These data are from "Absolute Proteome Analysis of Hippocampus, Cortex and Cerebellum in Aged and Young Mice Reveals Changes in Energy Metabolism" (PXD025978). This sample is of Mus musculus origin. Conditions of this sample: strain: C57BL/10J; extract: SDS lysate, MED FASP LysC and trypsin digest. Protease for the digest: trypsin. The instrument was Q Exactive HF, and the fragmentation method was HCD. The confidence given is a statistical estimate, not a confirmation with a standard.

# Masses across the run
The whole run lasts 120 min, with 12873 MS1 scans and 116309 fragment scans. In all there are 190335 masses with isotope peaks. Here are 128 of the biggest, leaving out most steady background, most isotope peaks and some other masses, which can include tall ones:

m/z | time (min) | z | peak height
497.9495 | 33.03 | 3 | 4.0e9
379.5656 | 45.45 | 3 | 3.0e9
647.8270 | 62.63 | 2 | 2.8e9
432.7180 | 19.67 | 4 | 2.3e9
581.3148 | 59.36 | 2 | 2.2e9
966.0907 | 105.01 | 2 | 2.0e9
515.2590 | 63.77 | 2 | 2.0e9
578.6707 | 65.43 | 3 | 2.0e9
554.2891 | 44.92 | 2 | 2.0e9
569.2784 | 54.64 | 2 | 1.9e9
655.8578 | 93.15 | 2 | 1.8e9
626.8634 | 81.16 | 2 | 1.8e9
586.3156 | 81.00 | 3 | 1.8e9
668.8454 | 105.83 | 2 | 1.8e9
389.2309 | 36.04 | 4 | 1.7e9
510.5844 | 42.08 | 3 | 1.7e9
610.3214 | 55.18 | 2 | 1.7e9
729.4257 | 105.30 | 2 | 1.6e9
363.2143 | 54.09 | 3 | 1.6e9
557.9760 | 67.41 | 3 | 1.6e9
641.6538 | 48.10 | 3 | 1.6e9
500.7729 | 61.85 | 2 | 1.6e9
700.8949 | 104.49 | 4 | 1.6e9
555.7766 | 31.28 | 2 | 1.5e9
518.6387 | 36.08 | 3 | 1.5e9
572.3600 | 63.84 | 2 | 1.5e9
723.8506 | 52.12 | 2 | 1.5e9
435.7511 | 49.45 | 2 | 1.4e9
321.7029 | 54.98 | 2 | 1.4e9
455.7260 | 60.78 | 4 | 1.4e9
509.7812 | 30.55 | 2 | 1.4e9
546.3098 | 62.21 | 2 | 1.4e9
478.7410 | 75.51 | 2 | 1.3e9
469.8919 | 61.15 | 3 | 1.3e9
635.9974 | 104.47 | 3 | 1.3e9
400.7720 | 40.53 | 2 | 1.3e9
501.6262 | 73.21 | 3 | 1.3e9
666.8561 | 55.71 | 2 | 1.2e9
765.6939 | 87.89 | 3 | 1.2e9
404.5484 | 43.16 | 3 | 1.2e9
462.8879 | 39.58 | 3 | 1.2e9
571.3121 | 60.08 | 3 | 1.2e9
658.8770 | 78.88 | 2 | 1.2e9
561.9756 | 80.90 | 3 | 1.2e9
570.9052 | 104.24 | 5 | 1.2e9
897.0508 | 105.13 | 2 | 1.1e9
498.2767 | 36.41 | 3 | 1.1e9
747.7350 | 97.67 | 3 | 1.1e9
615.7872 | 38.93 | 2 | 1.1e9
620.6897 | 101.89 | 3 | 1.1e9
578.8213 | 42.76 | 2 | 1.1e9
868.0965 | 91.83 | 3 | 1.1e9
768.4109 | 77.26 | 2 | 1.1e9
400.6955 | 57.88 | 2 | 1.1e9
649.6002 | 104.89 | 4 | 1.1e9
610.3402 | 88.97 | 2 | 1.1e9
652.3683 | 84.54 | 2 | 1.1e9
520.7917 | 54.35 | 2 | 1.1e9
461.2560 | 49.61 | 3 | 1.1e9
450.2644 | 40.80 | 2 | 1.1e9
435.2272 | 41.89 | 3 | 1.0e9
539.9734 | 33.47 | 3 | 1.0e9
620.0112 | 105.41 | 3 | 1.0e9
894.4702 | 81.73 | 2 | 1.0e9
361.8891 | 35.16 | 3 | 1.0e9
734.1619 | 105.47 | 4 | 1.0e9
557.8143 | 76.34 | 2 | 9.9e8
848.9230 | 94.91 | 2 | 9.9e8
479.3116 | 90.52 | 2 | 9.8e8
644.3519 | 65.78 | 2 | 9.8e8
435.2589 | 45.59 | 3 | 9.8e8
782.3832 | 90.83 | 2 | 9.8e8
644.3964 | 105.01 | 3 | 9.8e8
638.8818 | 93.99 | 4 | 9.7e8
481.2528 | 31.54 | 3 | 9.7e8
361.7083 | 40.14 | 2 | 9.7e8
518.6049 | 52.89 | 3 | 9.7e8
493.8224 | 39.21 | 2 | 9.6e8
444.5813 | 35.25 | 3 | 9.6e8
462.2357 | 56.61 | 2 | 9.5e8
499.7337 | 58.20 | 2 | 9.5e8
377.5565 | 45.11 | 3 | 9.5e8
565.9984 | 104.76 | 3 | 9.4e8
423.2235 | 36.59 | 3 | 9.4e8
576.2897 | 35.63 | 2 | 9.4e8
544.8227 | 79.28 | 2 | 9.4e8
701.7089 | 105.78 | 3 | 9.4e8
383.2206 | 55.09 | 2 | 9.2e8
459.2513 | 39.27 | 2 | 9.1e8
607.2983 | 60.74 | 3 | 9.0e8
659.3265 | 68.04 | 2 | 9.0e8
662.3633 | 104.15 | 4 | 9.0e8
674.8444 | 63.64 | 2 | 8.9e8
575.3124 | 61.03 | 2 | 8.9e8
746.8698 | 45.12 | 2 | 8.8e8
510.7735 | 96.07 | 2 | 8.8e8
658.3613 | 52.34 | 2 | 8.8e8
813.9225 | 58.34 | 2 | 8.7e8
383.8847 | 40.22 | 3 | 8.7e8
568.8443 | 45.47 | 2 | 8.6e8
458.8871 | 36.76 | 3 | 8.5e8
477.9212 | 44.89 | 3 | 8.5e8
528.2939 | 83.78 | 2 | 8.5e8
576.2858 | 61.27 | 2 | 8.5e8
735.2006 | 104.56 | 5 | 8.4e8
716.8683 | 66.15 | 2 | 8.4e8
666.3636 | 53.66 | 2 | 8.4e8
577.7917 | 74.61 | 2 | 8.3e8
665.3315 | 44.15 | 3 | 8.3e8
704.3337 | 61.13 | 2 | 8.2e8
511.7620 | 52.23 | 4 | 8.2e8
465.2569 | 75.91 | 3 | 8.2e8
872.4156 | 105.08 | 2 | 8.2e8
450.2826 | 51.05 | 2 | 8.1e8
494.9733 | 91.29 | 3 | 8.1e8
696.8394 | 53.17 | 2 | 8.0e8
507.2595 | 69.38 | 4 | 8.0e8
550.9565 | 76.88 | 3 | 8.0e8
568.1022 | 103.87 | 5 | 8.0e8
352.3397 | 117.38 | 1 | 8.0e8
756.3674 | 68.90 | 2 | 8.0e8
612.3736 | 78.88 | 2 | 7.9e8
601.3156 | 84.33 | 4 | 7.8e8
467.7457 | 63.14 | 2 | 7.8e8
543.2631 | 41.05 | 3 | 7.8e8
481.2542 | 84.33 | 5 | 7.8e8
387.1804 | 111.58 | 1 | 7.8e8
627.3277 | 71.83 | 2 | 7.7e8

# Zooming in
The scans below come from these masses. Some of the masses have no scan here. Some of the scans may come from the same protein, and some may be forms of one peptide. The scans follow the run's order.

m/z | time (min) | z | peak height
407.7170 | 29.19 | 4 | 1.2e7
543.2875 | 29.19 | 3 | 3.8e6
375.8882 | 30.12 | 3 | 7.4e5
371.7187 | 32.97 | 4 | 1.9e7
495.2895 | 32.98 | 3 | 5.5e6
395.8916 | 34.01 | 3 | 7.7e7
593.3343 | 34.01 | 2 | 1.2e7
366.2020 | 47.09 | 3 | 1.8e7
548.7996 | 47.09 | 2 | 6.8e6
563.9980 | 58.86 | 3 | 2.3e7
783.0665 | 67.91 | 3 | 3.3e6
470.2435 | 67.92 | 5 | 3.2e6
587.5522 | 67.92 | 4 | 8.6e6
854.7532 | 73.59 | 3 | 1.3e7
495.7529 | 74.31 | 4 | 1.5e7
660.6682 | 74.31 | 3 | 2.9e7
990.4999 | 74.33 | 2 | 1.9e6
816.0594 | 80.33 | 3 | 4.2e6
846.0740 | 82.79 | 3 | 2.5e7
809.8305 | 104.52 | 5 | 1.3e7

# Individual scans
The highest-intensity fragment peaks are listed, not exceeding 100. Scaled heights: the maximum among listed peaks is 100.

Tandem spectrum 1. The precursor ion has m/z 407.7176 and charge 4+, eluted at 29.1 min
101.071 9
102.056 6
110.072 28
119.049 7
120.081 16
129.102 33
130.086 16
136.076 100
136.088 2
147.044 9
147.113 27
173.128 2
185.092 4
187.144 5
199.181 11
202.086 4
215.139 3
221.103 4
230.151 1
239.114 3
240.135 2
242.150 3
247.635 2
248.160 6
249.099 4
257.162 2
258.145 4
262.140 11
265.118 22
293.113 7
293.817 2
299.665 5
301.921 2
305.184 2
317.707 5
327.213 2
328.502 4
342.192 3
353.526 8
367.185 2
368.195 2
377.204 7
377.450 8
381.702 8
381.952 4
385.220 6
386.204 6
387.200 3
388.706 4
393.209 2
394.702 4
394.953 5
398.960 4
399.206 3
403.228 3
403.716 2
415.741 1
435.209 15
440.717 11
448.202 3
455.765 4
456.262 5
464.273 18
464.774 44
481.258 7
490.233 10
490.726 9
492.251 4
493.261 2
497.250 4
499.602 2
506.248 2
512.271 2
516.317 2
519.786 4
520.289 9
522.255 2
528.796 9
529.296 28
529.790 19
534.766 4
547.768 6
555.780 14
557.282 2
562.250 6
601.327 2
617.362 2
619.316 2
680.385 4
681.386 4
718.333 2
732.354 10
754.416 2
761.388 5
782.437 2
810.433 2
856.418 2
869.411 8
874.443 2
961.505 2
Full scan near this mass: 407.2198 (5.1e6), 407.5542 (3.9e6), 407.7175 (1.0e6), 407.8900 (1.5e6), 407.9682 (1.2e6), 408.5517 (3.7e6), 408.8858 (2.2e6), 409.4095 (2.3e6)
Peak annotations: 147.113 (y1 +K); 403.228 (y3 +QQ); 516.317 (y4 +I); 617.362 (y5 +T); 754.416 (y6 +H); 342.192 (b3 +NAR); 387.200 (b6^2+ +FHF); 874.443 (b7 +T); 506.248 (b8^2+ +H); 129.102 (y1-H2O); 130.086 (y1-NH3); 257.162 (y2-H2O); 258.145 (y2-NH3); 385.220 (y3-H2O); 386.204 (y3-NH3); 493.261 (y8-NH3^2+); 856.418 (b7-H2O); 497.250 (b8-H2O^2+); 547.768 (b9-H2O^2+); 732.354 (b12-H2O^2+); 101.071 (imm(Q)); 110.072 (imm(H)); 120.081 (imm(F))
Hits: {"NARFHFTHTIQQK": "99%"}
Protein: Neurofascin (Nfasc, Q810U3)

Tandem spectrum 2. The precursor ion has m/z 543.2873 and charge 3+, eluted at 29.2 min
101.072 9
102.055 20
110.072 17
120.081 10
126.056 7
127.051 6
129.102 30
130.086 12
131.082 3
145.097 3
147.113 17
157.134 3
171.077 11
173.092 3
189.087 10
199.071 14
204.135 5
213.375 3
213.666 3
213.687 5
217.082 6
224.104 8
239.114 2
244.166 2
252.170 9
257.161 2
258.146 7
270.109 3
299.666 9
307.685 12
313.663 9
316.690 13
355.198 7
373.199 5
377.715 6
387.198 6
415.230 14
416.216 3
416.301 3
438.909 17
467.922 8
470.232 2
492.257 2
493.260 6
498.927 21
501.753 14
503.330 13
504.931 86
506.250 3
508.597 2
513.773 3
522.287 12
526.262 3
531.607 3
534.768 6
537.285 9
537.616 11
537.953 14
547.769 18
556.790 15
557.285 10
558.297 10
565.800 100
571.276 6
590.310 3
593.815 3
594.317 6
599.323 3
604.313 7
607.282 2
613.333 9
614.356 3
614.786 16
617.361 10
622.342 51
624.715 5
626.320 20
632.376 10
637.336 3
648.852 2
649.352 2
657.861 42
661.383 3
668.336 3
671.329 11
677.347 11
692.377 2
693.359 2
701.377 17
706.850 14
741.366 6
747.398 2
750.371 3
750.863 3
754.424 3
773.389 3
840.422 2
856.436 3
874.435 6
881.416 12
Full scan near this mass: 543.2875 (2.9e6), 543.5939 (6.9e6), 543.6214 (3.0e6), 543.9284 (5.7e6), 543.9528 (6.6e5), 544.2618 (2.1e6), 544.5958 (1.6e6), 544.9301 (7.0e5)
The same neutral mass as scan 1, at another charge and at about the same time. The peaks in common include scan 1's b6^2+, b7, b8^2+, y1, y5 and y6.
Peak annotations: 147.113 (y1 +K); 617.361 (y5); 754.424 (y6 +H); 377.715 (y6^2+); 626.320 (b5); 313.663 (b5^2+); 773.389 (b6 +F); 387.198 (b6^2+); 874.435 (b7 +T); 506.250 (b8^2+ +H); 677.347 (b11^2+ +TIQ); 129.102 (y1-H2O); 130.086 (y1-NH3); 257.161 (y2-H2O); 258.146 (y2-NH3); 493.260 (y8-NH3^2+); 856.436 (b7-H2O); 547.769 (b9-H2O^2+); 604.313 (b10-H2O^2+); 668.336 (b11-H2O^2+); 537.285 (precursor-H2O^3+); 537.616 (precursor-NH3^3+); 101.072 (imm(Q)); 110.072 (imm(H)); 120.081 (imm(F)); 537.953 (precursor-NH3^3+ 13C)
Hits: {"NARFHFTHTIQQK": "99%"}
Protein: Neurofascin (Nfasc, Q810U3)

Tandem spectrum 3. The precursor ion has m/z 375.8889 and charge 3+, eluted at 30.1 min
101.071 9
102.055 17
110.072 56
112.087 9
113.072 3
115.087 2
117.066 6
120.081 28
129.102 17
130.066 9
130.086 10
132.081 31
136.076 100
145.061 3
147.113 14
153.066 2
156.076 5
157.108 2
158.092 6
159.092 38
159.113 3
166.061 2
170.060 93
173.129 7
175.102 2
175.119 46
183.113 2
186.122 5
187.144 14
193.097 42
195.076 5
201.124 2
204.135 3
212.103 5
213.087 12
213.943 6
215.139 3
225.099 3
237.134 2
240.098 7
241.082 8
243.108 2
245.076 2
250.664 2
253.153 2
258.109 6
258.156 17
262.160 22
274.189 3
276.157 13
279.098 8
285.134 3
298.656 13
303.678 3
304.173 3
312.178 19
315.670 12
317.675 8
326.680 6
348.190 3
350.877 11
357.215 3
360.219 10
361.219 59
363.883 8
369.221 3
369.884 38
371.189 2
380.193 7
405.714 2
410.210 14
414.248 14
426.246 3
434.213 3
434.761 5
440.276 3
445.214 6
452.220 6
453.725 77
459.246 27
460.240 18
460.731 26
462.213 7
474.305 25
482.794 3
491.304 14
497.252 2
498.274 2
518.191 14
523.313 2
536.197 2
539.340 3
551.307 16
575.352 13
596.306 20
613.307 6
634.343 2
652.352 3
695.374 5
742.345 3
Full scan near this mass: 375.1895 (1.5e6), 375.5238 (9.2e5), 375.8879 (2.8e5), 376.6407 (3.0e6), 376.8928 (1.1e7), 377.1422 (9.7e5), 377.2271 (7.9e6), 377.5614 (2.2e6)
Peak annotations: 175.119 (y1 +R); 274.189 (y2 +V); 361.219 (y3 +S); 474.305 (y4 +I); 575.352 (y5 +T); 434.761 (y7^2+ +RH); 491.304 (y8^2+ +I); 145.061 (b2 +GS); 414.248 (b4 +IR); 551.307 (b5 +H); 276.157 (b5^2+); 652.352 (b6 +T); 326.680 (b6^2+); 157.108 (y1-H2O); 158.092 (y1-NH3); 426.246 (y7-NH3^2+); 482.794 (y8-NH3^2+); 634.343 (b6-H2O); 317.675 (b6-H2O^2+); 117.066 (a2); 523.313 (a5); 369.884 (precursor-H2O^3+); 110.072 (imm(H)); 112.087 (imm(R-NH3))
Hits: {"GSIRHTISVR": "99%"}
Protein: Neurofascin (Nfasc, Q810U3)

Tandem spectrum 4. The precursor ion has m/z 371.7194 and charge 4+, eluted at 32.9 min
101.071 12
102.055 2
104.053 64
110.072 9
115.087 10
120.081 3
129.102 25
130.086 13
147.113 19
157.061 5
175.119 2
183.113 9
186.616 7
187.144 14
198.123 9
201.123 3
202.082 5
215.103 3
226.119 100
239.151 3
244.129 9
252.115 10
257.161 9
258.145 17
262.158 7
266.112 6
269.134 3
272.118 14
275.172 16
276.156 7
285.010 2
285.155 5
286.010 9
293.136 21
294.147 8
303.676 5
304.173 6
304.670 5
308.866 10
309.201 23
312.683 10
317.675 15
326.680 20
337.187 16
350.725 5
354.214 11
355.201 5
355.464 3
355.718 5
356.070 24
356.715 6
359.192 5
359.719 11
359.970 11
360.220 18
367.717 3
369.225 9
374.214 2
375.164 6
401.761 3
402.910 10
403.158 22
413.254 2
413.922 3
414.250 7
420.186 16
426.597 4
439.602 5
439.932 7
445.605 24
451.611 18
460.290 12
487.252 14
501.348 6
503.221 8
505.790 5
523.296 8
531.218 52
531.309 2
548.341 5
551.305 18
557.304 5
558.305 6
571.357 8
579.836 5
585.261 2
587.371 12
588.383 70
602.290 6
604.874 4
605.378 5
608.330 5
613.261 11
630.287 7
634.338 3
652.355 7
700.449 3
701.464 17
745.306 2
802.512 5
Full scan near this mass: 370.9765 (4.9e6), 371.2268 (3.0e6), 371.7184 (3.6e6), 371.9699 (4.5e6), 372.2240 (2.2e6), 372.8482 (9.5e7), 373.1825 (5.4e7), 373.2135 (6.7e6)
Peak annotations: 147.113 (y1 +K); 501.348 (y4 +VRV); 588.383 (y5 +S); 701.464 (y6 +I); 802.512 (y7 +T); 401.761 (y7^2+); 548.341 (y9^2+ +RH); 451.611 (y12^3+ +GSI); 129.102 (y1-H2O); 130.086 (y1-NH3); 571.357 (y5-NH3); 258.145 (internal GSI); 104.053 (imm(M)); 110.072 (imm(H))
Hits: {"MGSIRHTISVRVK": "99%"}
Protein: Neurofascin (Nfasc, Q810U3)

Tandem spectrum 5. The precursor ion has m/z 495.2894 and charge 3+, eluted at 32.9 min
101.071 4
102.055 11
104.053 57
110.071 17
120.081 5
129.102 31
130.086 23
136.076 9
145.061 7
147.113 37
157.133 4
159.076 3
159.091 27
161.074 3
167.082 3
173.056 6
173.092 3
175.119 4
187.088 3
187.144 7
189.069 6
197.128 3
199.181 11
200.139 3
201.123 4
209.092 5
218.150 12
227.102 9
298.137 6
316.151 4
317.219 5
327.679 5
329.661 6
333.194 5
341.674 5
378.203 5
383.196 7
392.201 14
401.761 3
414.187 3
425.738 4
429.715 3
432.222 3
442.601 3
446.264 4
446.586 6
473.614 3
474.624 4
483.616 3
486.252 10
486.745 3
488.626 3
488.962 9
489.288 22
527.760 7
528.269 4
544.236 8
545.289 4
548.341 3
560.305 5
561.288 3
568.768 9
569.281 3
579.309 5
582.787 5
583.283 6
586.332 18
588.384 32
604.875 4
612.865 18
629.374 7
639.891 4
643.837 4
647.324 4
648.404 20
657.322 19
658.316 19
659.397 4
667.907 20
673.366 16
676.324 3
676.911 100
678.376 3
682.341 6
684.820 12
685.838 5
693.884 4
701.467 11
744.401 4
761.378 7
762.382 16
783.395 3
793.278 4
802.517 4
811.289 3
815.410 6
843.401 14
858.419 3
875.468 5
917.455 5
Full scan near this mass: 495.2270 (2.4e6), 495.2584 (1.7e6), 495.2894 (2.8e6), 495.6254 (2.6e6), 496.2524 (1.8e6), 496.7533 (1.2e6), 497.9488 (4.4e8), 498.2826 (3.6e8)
The same neutral mass as scan 4, at another charge and at about the same time. Shared peaks include that scan's y1, y5, y6, y7, y7^2+ and y9^2+.
Peak annotations: 147.113 (y1 +K); 588.384 (y5); 701.467 (y6 +I); 802.517 (y7 +T); 401.761 (y7^2+); 548.341 (y9^2+ +RH); 648.404 (y11^2+ +SI); 676.911 (y12^2+ +G); 189.069 (b2 +MG); 545.289 (b5 +SIR); 682.341 (b6 +H); 341.674 (b6^2+); 783.395 (b7 +T); 392.201 (b7^2+); 129.102 (y1-H2O); 130.086 (y1-NH3); 639.891 (y11-NH3^2+); 667.907 (y12-H2O^2+); 383.196 (b7-H2O^2+); 161.074 (a2); 489.288 (precursor-H2O^3+); 145.061 (internal GS); 201.123 (internal SI); 104.053 (imm(M)); 110.071 (imm(H))
Hits: {"MGSIRHTISVRVK": "99%"}
Protein: Neurofascin (Nfasc, Q810U3)

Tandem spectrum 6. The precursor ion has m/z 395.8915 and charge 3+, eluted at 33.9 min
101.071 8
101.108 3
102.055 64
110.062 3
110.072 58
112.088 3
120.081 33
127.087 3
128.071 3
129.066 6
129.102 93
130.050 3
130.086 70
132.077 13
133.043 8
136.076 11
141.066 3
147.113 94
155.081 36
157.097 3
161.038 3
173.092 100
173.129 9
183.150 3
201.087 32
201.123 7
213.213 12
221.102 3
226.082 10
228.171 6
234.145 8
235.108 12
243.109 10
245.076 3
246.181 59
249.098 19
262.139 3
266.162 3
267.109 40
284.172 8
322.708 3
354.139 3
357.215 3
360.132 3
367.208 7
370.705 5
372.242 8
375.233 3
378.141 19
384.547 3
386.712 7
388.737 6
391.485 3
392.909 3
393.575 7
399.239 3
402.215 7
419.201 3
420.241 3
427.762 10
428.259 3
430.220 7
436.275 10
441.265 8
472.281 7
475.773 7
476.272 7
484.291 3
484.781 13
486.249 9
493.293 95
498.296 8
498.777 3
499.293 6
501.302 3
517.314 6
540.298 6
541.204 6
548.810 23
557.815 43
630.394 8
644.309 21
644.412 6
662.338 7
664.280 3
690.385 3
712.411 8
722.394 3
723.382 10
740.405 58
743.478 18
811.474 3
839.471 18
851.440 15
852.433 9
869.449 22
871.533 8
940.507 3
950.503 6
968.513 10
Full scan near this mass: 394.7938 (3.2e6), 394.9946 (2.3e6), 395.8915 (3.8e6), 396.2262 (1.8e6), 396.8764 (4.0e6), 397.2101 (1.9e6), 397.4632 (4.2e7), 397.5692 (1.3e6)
Peak annotations: 147.113 (y1 +K); 246.181 (y2 +V); 644.412 (y5 +RLE); 322.708 (y5^2+); 743.478 (y6 +V); 372.242 (y6^2+); 871.533 (y7 +Q); 436.275 (y7^2+); 493.293 (y8^2+ +N); 557.815 (y9^2+ +E); 201.087 (b2 +AE); 129.102 (y1-H2O); 130.086 (y1-NH3); 228.171 (y2-H2O); 357.215 (y3-H2O); 427.762 (y7-NH3^2+); 484.291 (y8-H2O^2+); 484.781 (y8-NH3^2+); 548.810 (y9-H2O^2+); 173.092 (a2); 243.109 (internal NQ); 101.071 (imm(Q)); 101.108 (imm(K)); 102.055 (imm(E)); 112.088 (imm(R-NH3))
Hits: {"AENQVRLEVK": "99%"}
Protein: Neurofascin (Nfasc, Q810U3)

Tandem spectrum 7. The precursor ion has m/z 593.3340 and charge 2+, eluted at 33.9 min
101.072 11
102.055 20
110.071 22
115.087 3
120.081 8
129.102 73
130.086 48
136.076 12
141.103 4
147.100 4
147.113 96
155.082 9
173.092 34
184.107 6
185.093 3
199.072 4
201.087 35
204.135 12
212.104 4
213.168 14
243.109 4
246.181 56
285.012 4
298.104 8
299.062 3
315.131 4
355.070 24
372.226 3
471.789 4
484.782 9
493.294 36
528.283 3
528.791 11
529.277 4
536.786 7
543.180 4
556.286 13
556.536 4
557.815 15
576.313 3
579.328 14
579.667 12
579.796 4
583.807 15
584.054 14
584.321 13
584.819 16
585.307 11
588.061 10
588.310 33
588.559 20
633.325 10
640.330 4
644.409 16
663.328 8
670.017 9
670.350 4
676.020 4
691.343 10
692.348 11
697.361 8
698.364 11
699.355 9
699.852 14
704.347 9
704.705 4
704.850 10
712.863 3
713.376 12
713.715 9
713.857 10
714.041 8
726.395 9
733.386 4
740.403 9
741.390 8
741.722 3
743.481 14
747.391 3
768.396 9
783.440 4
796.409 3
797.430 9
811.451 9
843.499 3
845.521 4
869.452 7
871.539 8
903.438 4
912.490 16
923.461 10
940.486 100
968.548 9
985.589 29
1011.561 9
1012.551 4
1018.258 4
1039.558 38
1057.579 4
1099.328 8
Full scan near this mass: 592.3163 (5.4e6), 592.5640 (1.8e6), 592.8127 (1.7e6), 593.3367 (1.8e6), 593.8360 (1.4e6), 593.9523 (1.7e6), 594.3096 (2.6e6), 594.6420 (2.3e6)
The same neutral mass as scan 6, in a different charge state and at about the same time. Recurring here: that scan's b2, y1, y2, y5, y6, y7, y8^2+ and y9^2+.
Peak annotations: 147.113 (y1 +K); 246.181 (y2 +V); 644.409 (y5 +RLE); 743.481 (y6 +V); 871.539 (y7 +Q); 985.589 (y8 +N); 493.294 (y8^2+); 557.815 (y9^2+ +E); 201.087 (b2 +AE); 315.131 (b3 +N); 698.364 (b6 +QVR); 811.451 (b7 +L); 940.486 (b8 +E); 1039.558 (b9 +V); 129.102 (y1-H2O); 130.086 (y1-NH3); 968.548 (y8-NH3); 484.782 (y8-NH3^2+); 298.104 (b3-NH3); 923.461 (b8-NH3); 173.092 (a2); 912.490 (a8); 1011.561 (a9); 584.321 (precursor-H2O^2+); 584.819 (precursor-NH3^2+); 243.109 (internal NQ); 101.072 (imm(Q)); 102.055 (imm(E))
Hits: {"AENQVRLEVK": "99%"}
Protein: Neurofascin (Nfasc, Q810U3)

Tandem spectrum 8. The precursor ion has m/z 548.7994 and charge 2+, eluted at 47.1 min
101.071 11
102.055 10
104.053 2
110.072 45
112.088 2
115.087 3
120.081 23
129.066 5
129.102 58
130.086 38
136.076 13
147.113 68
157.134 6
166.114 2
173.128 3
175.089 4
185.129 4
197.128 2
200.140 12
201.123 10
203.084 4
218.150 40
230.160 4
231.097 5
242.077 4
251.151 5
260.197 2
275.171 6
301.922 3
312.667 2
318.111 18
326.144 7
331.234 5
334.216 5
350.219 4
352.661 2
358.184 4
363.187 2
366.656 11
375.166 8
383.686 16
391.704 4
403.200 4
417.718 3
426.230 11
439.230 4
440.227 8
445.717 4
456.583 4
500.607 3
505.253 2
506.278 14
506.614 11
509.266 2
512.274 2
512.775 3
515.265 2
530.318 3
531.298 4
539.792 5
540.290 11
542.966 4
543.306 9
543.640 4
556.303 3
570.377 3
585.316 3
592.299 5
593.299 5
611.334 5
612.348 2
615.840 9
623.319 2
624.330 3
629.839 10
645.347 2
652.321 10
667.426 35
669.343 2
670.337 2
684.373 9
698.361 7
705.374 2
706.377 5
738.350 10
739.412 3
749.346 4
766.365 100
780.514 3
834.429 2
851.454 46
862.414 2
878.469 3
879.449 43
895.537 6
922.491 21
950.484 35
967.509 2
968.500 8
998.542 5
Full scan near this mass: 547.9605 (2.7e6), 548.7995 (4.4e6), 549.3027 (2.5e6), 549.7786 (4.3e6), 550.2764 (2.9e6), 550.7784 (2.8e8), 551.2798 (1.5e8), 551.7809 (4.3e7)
Peak annotations: 147.113 (y1 +K); 218.150 (y2 +A); 331.234 (y3 +I); 739.412 (y6 +FFN); 358.184 (b3 +NSR); 505.253 (b4 +F); 652.321 (b5 +F); 766.365 (b6 +N); 383.686 (b6^2+); 879.449 (b7 +I); 440.227 (b7^2+); 950.484 (b8 +A); 129.102 (y1-H2O); 130.086 (y1-NH3); 200.140 (y2-H2O); 201.123 (y2-NH3); 862.414 (b7-NH3); 624.330 (a5); 851.454 (a7); 922.491 (a8); 539.792 (precursor-H2O^2+); 540.290 (precursor-NH3^2+); 157.134 (internal IA-CO); 185.129 (internal IA); 112.088 (imm(R-NH3)); 120.081 (imm(F))
Hits: {"NSRFFNIAK": "99%"}
Protein: Neurofascin (Nfasc, Q810U3)

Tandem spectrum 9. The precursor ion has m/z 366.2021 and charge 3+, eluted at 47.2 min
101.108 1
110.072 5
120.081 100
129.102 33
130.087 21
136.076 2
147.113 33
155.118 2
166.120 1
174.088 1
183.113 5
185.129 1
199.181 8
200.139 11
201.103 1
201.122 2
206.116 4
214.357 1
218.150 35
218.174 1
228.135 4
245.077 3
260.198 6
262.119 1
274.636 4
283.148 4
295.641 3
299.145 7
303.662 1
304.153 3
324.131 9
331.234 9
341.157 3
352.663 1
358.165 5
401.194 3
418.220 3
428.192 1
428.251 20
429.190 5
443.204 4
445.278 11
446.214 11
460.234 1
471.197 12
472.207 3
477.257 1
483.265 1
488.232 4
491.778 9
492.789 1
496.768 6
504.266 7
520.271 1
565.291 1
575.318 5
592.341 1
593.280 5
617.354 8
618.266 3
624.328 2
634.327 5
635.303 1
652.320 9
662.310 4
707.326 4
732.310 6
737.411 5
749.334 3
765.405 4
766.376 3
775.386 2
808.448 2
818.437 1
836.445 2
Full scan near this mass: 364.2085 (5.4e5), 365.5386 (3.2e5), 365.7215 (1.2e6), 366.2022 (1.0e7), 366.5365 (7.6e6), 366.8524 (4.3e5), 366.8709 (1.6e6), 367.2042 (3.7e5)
Same neutral mass as scan 8, at another charge and at about the same time. The peaks in common include that scan's b5, y1, y2 and y3.
Peak annotations: 147.113 (y1 +K); 218.150 (y2 +A); 331.234 (y3 +I); 166.120 (y3^2+); 445.278 (y4 +N); 592.341 (y5 +F); 491.778 (y8^2+ +SRF); 652.320 (b5); 129.102 (y1-H2O); 130.087 (y1-NH3); 200.139 (y2-H2O); 201.122 (y2-NH3); 428.251 (y4-NH3); 575.318 (y5-NH3); 483.265 (y8-NH3^2+); 341.157 (b3-NH3); 488.232 (b4-NH3); 749.334 (b6-NH3); 174.088 (a2); 624.328 (a5); 185.129 (internal IA); 228.135 (internal NI); 262.119 (internal FN); 565.291 (internal RFFN); 101.108 (imm(K)); 120.081 (imm(F))
Hits: {"NSRFFNIAK": "99%"}
Protein: Neurofascin (Nfasc, Q810U3)

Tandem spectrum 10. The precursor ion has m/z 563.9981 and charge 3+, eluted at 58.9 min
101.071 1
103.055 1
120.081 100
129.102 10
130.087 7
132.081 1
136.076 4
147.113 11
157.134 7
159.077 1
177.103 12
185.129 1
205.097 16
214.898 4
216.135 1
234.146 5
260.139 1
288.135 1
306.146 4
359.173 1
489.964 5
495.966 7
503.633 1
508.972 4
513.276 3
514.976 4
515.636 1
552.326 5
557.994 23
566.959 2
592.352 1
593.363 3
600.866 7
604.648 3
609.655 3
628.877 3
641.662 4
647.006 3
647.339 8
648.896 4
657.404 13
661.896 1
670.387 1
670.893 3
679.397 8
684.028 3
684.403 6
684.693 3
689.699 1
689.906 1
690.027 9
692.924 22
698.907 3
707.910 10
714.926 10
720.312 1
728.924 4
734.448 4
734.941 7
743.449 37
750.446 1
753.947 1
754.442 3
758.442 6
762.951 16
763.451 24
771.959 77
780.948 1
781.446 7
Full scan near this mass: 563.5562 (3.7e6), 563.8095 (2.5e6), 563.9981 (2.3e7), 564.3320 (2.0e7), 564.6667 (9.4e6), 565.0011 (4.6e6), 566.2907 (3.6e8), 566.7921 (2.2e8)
Peak annotations: 147.113 (y1 +K); 234.146 (y2 +S); 600.866 (y10^2+); 657.404 (y11^2+ +L); 692.924 (y12^2+ +A); 743.449 (y13^2+ +T); 495.966 (y13^3+); 771.959 (y14^2+ +G); 514.976 (y14^3+); 205.097 (b2 +FG); 306.146 (b3 +T); 679.397 (b12^2+); 728.924 (b13^2+ +V); 129.102 (y1-H2O); 130.087 (y1-NH3); 216.135 (y2-H2O); 592.352 (y10-NH3^2+); 648.896 (y11-NH3^2+); 734.448 (y13-H2O^2+); 734.941 (y13-NH3^2+); 762.951 (y14-H2O^2+); 763.451 (y14-NH3^2+); 288.135 (b3-H2O); 359.173 (b4-H2O); 670.387 (b12-H2O^2+); 177.103 (a2); 557.994 (precursor-H2O^3+); 157.134 (internal AL-CO); 159.077 (internal GT); 185.129 (internal AL); 101.071 (imm(Q)); 120.081 (imm(F))
Hits: {"FGTALSNRIRLQVSK": "99%"}
Protein: Neurofascin (Nfasc, Q810U3)

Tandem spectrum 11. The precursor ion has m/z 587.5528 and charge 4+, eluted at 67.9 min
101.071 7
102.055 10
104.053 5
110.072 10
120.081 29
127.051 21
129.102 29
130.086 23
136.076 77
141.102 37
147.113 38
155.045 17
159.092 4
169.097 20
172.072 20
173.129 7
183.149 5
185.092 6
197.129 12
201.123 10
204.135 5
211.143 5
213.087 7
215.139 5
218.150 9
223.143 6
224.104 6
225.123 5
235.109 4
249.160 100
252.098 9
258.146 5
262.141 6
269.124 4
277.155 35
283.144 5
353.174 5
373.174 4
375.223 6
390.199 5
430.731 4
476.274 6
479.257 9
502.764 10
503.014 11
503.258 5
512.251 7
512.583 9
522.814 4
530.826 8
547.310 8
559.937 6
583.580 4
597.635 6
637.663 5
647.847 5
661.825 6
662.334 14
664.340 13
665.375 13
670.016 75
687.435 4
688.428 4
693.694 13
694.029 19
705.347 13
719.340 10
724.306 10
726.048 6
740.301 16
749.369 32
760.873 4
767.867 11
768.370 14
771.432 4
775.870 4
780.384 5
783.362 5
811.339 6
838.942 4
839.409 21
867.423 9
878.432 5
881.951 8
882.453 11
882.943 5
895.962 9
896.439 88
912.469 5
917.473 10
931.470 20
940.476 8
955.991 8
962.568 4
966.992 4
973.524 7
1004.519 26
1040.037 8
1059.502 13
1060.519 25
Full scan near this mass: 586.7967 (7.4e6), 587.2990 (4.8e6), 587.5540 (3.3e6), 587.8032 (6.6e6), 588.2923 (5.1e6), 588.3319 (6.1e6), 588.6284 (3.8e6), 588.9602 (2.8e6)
Peak annotations: 147.113 (y1 +K); 218.150 (y2 +A); 223.143 (y4^2+ +NI); 838.942 (y13^2+); 912.469 (y14^2+ +F); 955.991 (y15^2+ +S); 637.663 (y15^3+); 1004.519 (y16^2+ +P); 670.016 (y16^3+); 1040.037 (y17^2+ +A); 693.694 (y17^3+); 726.048 (y18^3+ +P); 172.072 (b2 +GN); 269.124 (b3 +P); 878.432 (b15^2+); 129.102 (y1-H2O); 130.086 (y1-NH3); 201.123 (y2-NH3); 155.045 (b2-NH3); 252.098 (b3-NH3); 110.072 (imm(H)); 120.081 (imm(F)); 159.092 (imm(W)); 694.029 (y17^3+ 13C)
Hits: {"GNPAPSFHWTRNSRFFNIAK": "99%"}
Protein: Neurofascin (Nfasc, Q810U3)
Probably mixed in: LYFSDATLDK, 2+, precursor 586.80. Ions: 262.141 (y2); 277.155 (b2); 375.223 (y3); 476.274 (y4); 547.310 (y5); 662.334 (y6); 749.369 (y7); 896.439 (y8); 1059.502 (y9)

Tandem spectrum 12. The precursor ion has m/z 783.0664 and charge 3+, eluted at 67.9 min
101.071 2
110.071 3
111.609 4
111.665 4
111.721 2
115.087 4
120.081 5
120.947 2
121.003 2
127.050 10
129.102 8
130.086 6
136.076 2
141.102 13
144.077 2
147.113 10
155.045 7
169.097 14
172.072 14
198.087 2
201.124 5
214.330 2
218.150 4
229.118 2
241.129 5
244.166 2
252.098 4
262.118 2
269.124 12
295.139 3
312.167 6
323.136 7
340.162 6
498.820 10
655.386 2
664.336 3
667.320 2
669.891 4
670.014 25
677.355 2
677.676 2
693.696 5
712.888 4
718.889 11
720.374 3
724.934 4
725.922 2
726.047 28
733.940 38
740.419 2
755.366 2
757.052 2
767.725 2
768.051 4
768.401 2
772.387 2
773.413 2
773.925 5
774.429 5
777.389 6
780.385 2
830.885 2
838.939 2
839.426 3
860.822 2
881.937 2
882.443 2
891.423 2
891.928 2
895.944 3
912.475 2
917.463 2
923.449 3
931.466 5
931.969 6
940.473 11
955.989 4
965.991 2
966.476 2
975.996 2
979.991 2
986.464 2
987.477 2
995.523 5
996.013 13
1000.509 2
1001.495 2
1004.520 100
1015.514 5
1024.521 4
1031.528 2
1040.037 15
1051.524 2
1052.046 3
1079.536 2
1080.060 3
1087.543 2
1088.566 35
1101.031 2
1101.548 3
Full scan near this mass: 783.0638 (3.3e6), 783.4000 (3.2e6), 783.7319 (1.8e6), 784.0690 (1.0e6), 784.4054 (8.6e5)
Same neutral mass as scan 11, in a different charge state and at about the same time. Shared peaks include that scan's y2, y13^2+, y14^2+, y15^2+, y16^2+, y17^2+, y17^3+ and y18^3+.
Peak annotations: 147.113 (y1 +K); 218.150 (y2 +A); 838.939 (y13^2+); 912.475 (y14^2+ +F); 955.989 (y15^2+ +S); 1004.520 (y16^2+ +P); 1040.037 (y17^2+ +A); 693.696 (y17^3+); 1088.566 (y18^2+ +P); 726.047 (y18^3+); 172.072 (b2 +GN); 269.124 (b3 +P); 340.162 (b4 +A); 129.102 (y1-H2O); 130.086 (y1-NH3); 201.124 (y2-NH3); 995.523 (y16-H2O^2+); 996.013 (y16-NH3^2+); 1031.528 (y17-NH3^2+); 1080.060 (y18-NH3^2+); 155.045 (b2-NH3); 252.098 (b3-NH3); 323.136 (b4-NH3); 144.077 (a2); 241.129 (a3); 312.167 (a4); 777.389 (precursor-NH3^3+); 141.102 (internal PA-CO); 169.097 (internal PA); 262.118 (internal FN); 110.071 (imm(H)); 120.081 (imm(F))
Hits: {"GNPAPSFHWTRNSRFFNIAK": "90%"}
Protein: Neurofascin (Nfasc, Q810U3)

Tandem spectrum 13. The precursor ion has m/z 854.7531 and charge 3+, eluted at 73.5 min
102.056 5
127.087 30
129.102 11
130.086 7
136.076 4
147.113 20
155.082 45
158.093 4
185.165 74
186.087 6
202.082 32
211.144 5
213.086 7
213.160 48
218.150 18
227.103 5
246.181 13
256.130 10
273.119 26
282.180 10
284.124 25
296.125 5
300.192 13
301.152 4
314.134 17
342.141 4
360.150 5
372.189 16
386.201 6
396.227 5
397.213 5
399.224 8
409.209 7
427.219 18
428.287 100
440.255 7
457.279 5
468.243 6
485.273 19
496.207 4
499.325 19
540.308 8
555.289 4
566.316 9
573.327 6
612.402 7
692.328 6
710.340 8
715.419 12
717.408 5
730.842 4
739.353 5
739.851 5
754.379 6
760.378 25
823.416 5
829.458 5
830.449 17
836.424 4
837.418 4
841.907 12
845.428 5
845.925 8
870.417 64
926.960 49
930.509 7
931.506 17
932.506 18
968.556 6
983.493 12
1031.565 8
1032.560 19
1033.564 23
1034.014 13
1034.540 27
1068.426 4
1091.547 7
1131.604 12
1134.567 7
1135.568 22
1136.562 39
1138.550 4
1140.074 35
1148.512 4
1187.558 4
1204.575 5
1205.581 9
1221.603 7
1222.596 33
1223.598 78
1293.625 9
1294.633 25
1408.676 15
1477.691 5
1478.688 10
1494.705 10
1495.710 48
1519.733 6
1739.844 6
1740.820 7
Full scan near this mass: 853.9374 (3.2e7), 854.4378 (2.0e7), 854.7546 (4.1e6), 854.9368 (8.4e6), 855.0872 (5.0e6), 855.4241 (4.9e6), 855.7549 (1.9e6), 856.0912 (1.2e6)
Peak annotations: 147.113 (y1 +K); 246.181 (y2 +V); 573.327 (y5 +PTE); 968.556 (y9); 1131.604 (y10 +Y); 566.316 (y10^2+); 1519.733 (y14); 760.378 (y14^2+); 841.907 (y15^2+ +Y); 1739.844 (y16 +G); 870.417 (y16^2+); 926.960 (y17^2+ +I); 983.493 (y18^2+ +I); 1034.014 (y19^2+ +T); 1091.547 (y20^2+ +D); 1140.074 (y21^2+ +P); 1204.575 (y22^2+ +E); 155.082 (b2 +GP); 284.124 (b3 +E); 496.207 (b5 +PD); 710.340 (b7 +TI); 823.416 (b8 +I); 1187.558 (b12); 129.102 (y1-H2O); 130.086 (y1-NH3); 692.328 (b7-H2O); 127.087 (a2); 256.130 (a3); 296.125 (internal PDT-H2O); 314.134 (internal PDT); 427.219 (internal PDTI); 540.308 (internal PDTII); 102.056 (imm(E)); 136.076 (imm(Y))
Hits: {"GPEPDTIIGYSGEDYPRAAPTEVK": "99%"}
Protein: a variant or close relative of Neurofascin (Nfasc, Q810U3)

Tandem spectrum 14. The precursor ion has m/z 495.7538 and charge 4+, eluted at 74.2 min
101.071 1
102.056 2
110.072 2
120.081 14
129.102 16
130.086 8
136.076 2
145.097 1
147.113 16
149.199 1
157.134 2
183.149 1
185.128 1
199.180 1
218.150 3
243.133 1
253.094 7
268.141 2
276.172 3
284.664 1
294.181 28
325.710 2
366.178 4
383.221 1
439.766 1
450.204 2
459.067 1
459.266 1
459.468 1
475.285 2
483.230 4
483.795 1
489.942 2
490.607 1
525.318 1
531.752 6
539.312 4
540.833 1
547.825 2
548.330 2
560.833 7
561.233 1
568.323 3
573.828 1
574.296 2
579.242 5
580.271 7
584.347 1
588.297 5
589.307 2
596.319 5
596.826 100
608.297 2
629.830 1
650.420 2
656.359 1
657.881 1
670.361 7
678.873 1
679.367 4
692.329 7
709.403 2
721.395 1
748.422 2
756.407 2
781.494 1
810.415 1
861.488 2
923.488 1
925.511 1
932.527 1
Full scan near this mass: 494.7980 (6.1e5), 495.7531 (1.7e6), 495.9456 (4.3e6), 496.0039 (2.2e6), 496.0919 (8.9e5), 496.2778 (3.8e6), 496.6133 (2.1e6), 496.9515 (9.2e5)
Peak annotations: 147.113 (y1 +K); 218.150 (y2 +A); 450.204 (y4 +CE); 579.242 (y5 +E); 692.329 (y6 +I); 253.094 (b2 +DH); 366.178 (b3 +I); 580.271 (b5 +VD); 531.752 (b9^2+); 588.297 (b10^2+ +I); 129.102 (y1-H2O); 130.086 (y1-NH3); 561.233 (y5-H2O); 483.230 (internal PRDN); 596.319 (internal PRDNI); 709.403 (internal PRDNIL); 102.056 (imm(E)); 110.072 (imm(H))
Hits: {"DHIVDPRDNILIECEAK": "99%"}
Protein: Neurofascin (Nfasc, Q810U3)

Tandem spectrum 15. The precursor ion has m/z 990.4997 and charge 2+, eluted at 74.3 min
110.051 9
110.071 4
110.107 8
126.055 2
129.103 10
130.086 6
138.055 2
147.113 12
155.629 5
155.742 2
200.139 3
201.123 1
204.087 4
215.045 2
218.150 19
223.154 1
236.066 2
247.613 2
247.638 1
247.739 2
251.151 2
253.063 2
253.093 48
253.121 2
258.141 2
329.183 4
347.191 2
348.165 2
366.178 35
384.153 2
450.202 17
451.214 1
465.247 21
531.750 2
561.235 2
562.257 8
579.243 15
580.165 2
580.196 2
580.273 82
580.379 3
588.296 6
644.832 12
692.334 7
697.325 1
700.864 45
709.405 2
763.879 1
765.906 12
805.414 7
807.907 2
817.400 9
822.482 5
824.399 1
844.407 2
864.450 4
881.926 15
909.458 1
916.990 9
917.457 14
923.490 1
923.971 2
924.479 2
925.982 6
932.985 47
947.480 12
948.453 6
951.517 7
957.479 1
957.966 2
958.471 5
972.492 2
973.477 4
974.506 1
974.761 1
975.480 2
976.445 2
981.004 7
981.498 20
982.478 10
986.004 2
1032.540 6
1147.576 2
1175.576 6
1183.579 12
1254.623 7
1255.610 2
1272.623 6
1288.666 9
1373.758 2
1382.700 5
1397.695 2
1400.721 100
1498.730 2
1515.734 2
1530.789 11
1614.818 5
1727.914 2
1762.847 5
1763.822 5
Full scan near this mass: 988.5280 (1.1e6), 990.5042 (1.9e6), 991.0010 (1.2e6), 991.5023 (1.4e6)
The same neutral mass as scan 14, in a different charge state and at about the same time. The peaks in common include that scan's b5, b9^2+, b10^2+, y1, y2, y4, y5 and y6.
Peak annotations: 147.113 (y1 +K); 218.150 (y2 +A); 347.191 (y3 +E); 450.202 (y4 +C); 579.243 (y5 +E); 692.334 (y6 +I); 805.414 (y7 +L); 1032.540 (y9 +NI); 1147.576 (y10 +D); 1400.721 (y12 +PR); 700.864 (y12^2+); 1515.734 (y13 +D); 1614.818 (y14 +V); 807.907 (y14^2+); 1727.914 (y15 +I); 864.450 (y15^2+); 932.985 (y16^2+ +H); 253.093 (b2 +DH); 366.178 (b3 +I); 465.247 (b4 +V); 580.273 (b5 +D); 948.453 (b8 +PRD); 531.750 (b9^2+ +N); 1175.576 (b10 +I); 588.296 (b10^2+); 1288.666 (b11 +L); 644.832 (b11^2+); 1530.789 (b13 +IE); 765.906 (b13^2+); 817.400 (b14^2+ +C); 1762.847 (b15 +E); 881.926 (b15^2+); 129.103 (y1-H2O); 130.086 (y1-NH3); 200.139 (y2-H2O); 201.123 (y2-NH3); 329.183 (y3-H2O); 561.235 (y5-H2O); 1382.700 (y12-H2O); 1498.730 (y13-NH3); 923.971 (y16-H2O^2+); 924.479 (y16-NH3^2+); 348.165 (b3-H2O); 562.257 (b5-H2O); 981.498 (precursor-H2O^2+); 223.154 (internal HI-CO); 251.151 (internal HI); 110.071 (imm(H))
Hits: {"DHIVDPRDNILIECEAK": "99%"}
Protein: Neurofascin (Nfasc, Q810U3)

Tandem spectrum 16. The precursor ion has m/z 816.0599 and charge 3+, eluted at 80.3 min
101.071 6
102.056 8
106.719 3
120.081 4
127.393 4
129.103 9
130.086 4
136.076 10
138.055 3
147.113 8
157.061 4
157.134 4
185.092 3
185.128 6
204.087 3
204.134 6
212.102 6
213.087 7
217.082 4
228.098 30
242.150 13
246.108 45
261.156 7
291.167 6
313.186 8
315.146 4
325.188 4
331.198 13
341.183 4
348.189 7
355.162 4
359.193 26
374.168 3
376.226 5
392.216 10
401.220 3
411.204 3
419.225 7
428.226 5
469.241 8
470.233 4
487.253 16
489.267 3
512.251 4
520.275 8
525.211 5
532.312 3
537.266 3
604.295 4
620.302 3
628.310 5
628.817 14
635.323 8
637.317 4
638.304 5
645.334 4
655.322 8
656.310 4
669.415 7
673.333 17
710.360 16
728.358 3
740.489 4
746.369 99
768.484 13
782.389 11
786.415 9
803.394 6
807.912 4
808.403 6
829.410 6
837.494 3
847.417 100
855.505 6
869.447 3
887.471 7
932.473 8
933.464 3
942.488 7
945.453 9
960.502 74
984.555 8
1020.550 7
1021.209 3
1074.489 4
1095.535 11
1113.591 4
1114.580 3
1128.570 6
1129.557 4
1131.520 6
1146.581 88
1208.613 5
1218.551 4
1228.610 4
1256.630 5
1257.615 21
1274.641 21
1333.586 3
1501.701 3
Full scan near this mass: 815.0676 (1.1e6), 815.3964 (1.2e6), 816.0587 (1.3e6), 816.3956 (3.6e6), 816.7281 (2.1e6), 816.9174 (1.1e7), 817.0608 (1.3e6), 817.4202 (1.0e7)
Peak annotations: 147.113 (y1 +K); 261.156 (y2 +N); 348.189 (y3 +S); 419.225 (y4 +A); 532.312 (y5 +L); 635.323 (y6 +C); 782.389 (y7 +F); 945.453 (y8 +Y); 1074.489 (y9 +E); 1131.520 (y10 +G); 1218.551 (y11 +S); 1333.586 (y12 +D); 185.128 (b2 +AL); 669.415 (b6); 768.484 (b7 +V); 855.505 (b8 +S); 984.555 (b9 +E); 1113.591 (b10 +E); 1228.610 (b11 +D); 1501.701 (b14 +SGE); 129.103 (y1-H2O); 130.086 (y1-NH3); 401.220 (y4-H2O); 376.226 (b7-NH3^2+); 837.494 (b8-H2O); 157.134 (a2); 102.056 (imm(E)); 120.081 (imm(F)); 136.076 (imm(Y))
Hits: {"ALRITNVSEEDSGEYFCLASNK": "99%"}
Protein: Neurofascin (Nfasc, Q810U3)
Probably mixed in: SSALQWLTPEQTSGK, 2+, precursor 816.92. Ions: 204.134 (y2); 246.108 (b3); 291.167 (y3); 359.193 (b4); 392.216 (y4); 487.253 (b5); 520.275 (y5); 673.333 (b6); 746.369 (y7); 786.415 (b7); 847.417 (y8); 887.471 (b8); 960.502 (y9); 1146.581 (y10); 1274.641 (y11)

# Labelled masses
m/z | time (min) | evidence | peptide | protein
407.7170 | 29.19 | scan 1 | NARFHFTHTIQQK | Nfasc
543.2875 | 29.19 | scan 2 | NARFHFTHTIQQK | Nfasc
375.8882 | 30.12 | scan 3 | GSIRHTISVR | Nfasc
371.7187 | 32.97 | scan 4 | MGSIRHTISVRVK | Nfasc
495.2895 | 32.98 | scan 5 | MGSIRHTISVRVK | Nfasc
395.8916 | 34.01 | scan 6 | AENQVRLEVK | Nfasc
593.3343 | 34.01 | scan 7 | AENQVRLEVK | Nfasc
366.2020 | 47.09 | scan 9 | NSRFFNIAK | Nfasc
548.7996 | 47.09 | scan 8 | NSRFFNIAK | Nfasc
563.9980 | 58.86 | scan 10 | FGTALSNRIRLQVSK | Nfasc
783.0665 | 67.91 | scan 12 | GNPAPSFHWTRNSRFFNIAK | Nfasc
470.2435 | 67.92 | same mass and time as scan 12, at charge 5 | GNPAPSFHWTRNSRFFNIAK | Nfasc
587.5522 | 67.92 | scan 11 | GNPAPSFHWTRNSRFFNIAK | Nfasc
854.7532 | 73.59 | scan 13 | GPEPDTIIGYSGEDYPRAAPTEVK | a variant or close relative of Nfasc
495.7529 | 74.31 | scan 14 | DHIVDPRDNILIECEAK | Nfasc
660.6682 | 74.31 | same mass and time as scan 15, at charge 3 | DHIVDPRDNILIECEAK | Nfasc
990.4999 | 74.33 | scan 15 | DHIVDPRDNILIECEAK | Nfasc
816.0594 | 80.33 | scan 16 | ALRITNVSEEDSGEYFCLASNK | Nfasc
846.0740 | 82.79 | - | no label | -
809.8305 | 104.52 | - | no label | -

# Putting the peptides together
- Scans 1, 2, 3, 4, 5, 6, 7, 8, 9, 10, 11, 12, 13, 14, 15 and 16: 10 peptides of Neurofascin (Nfasc, Q810U3) or of its close relatives.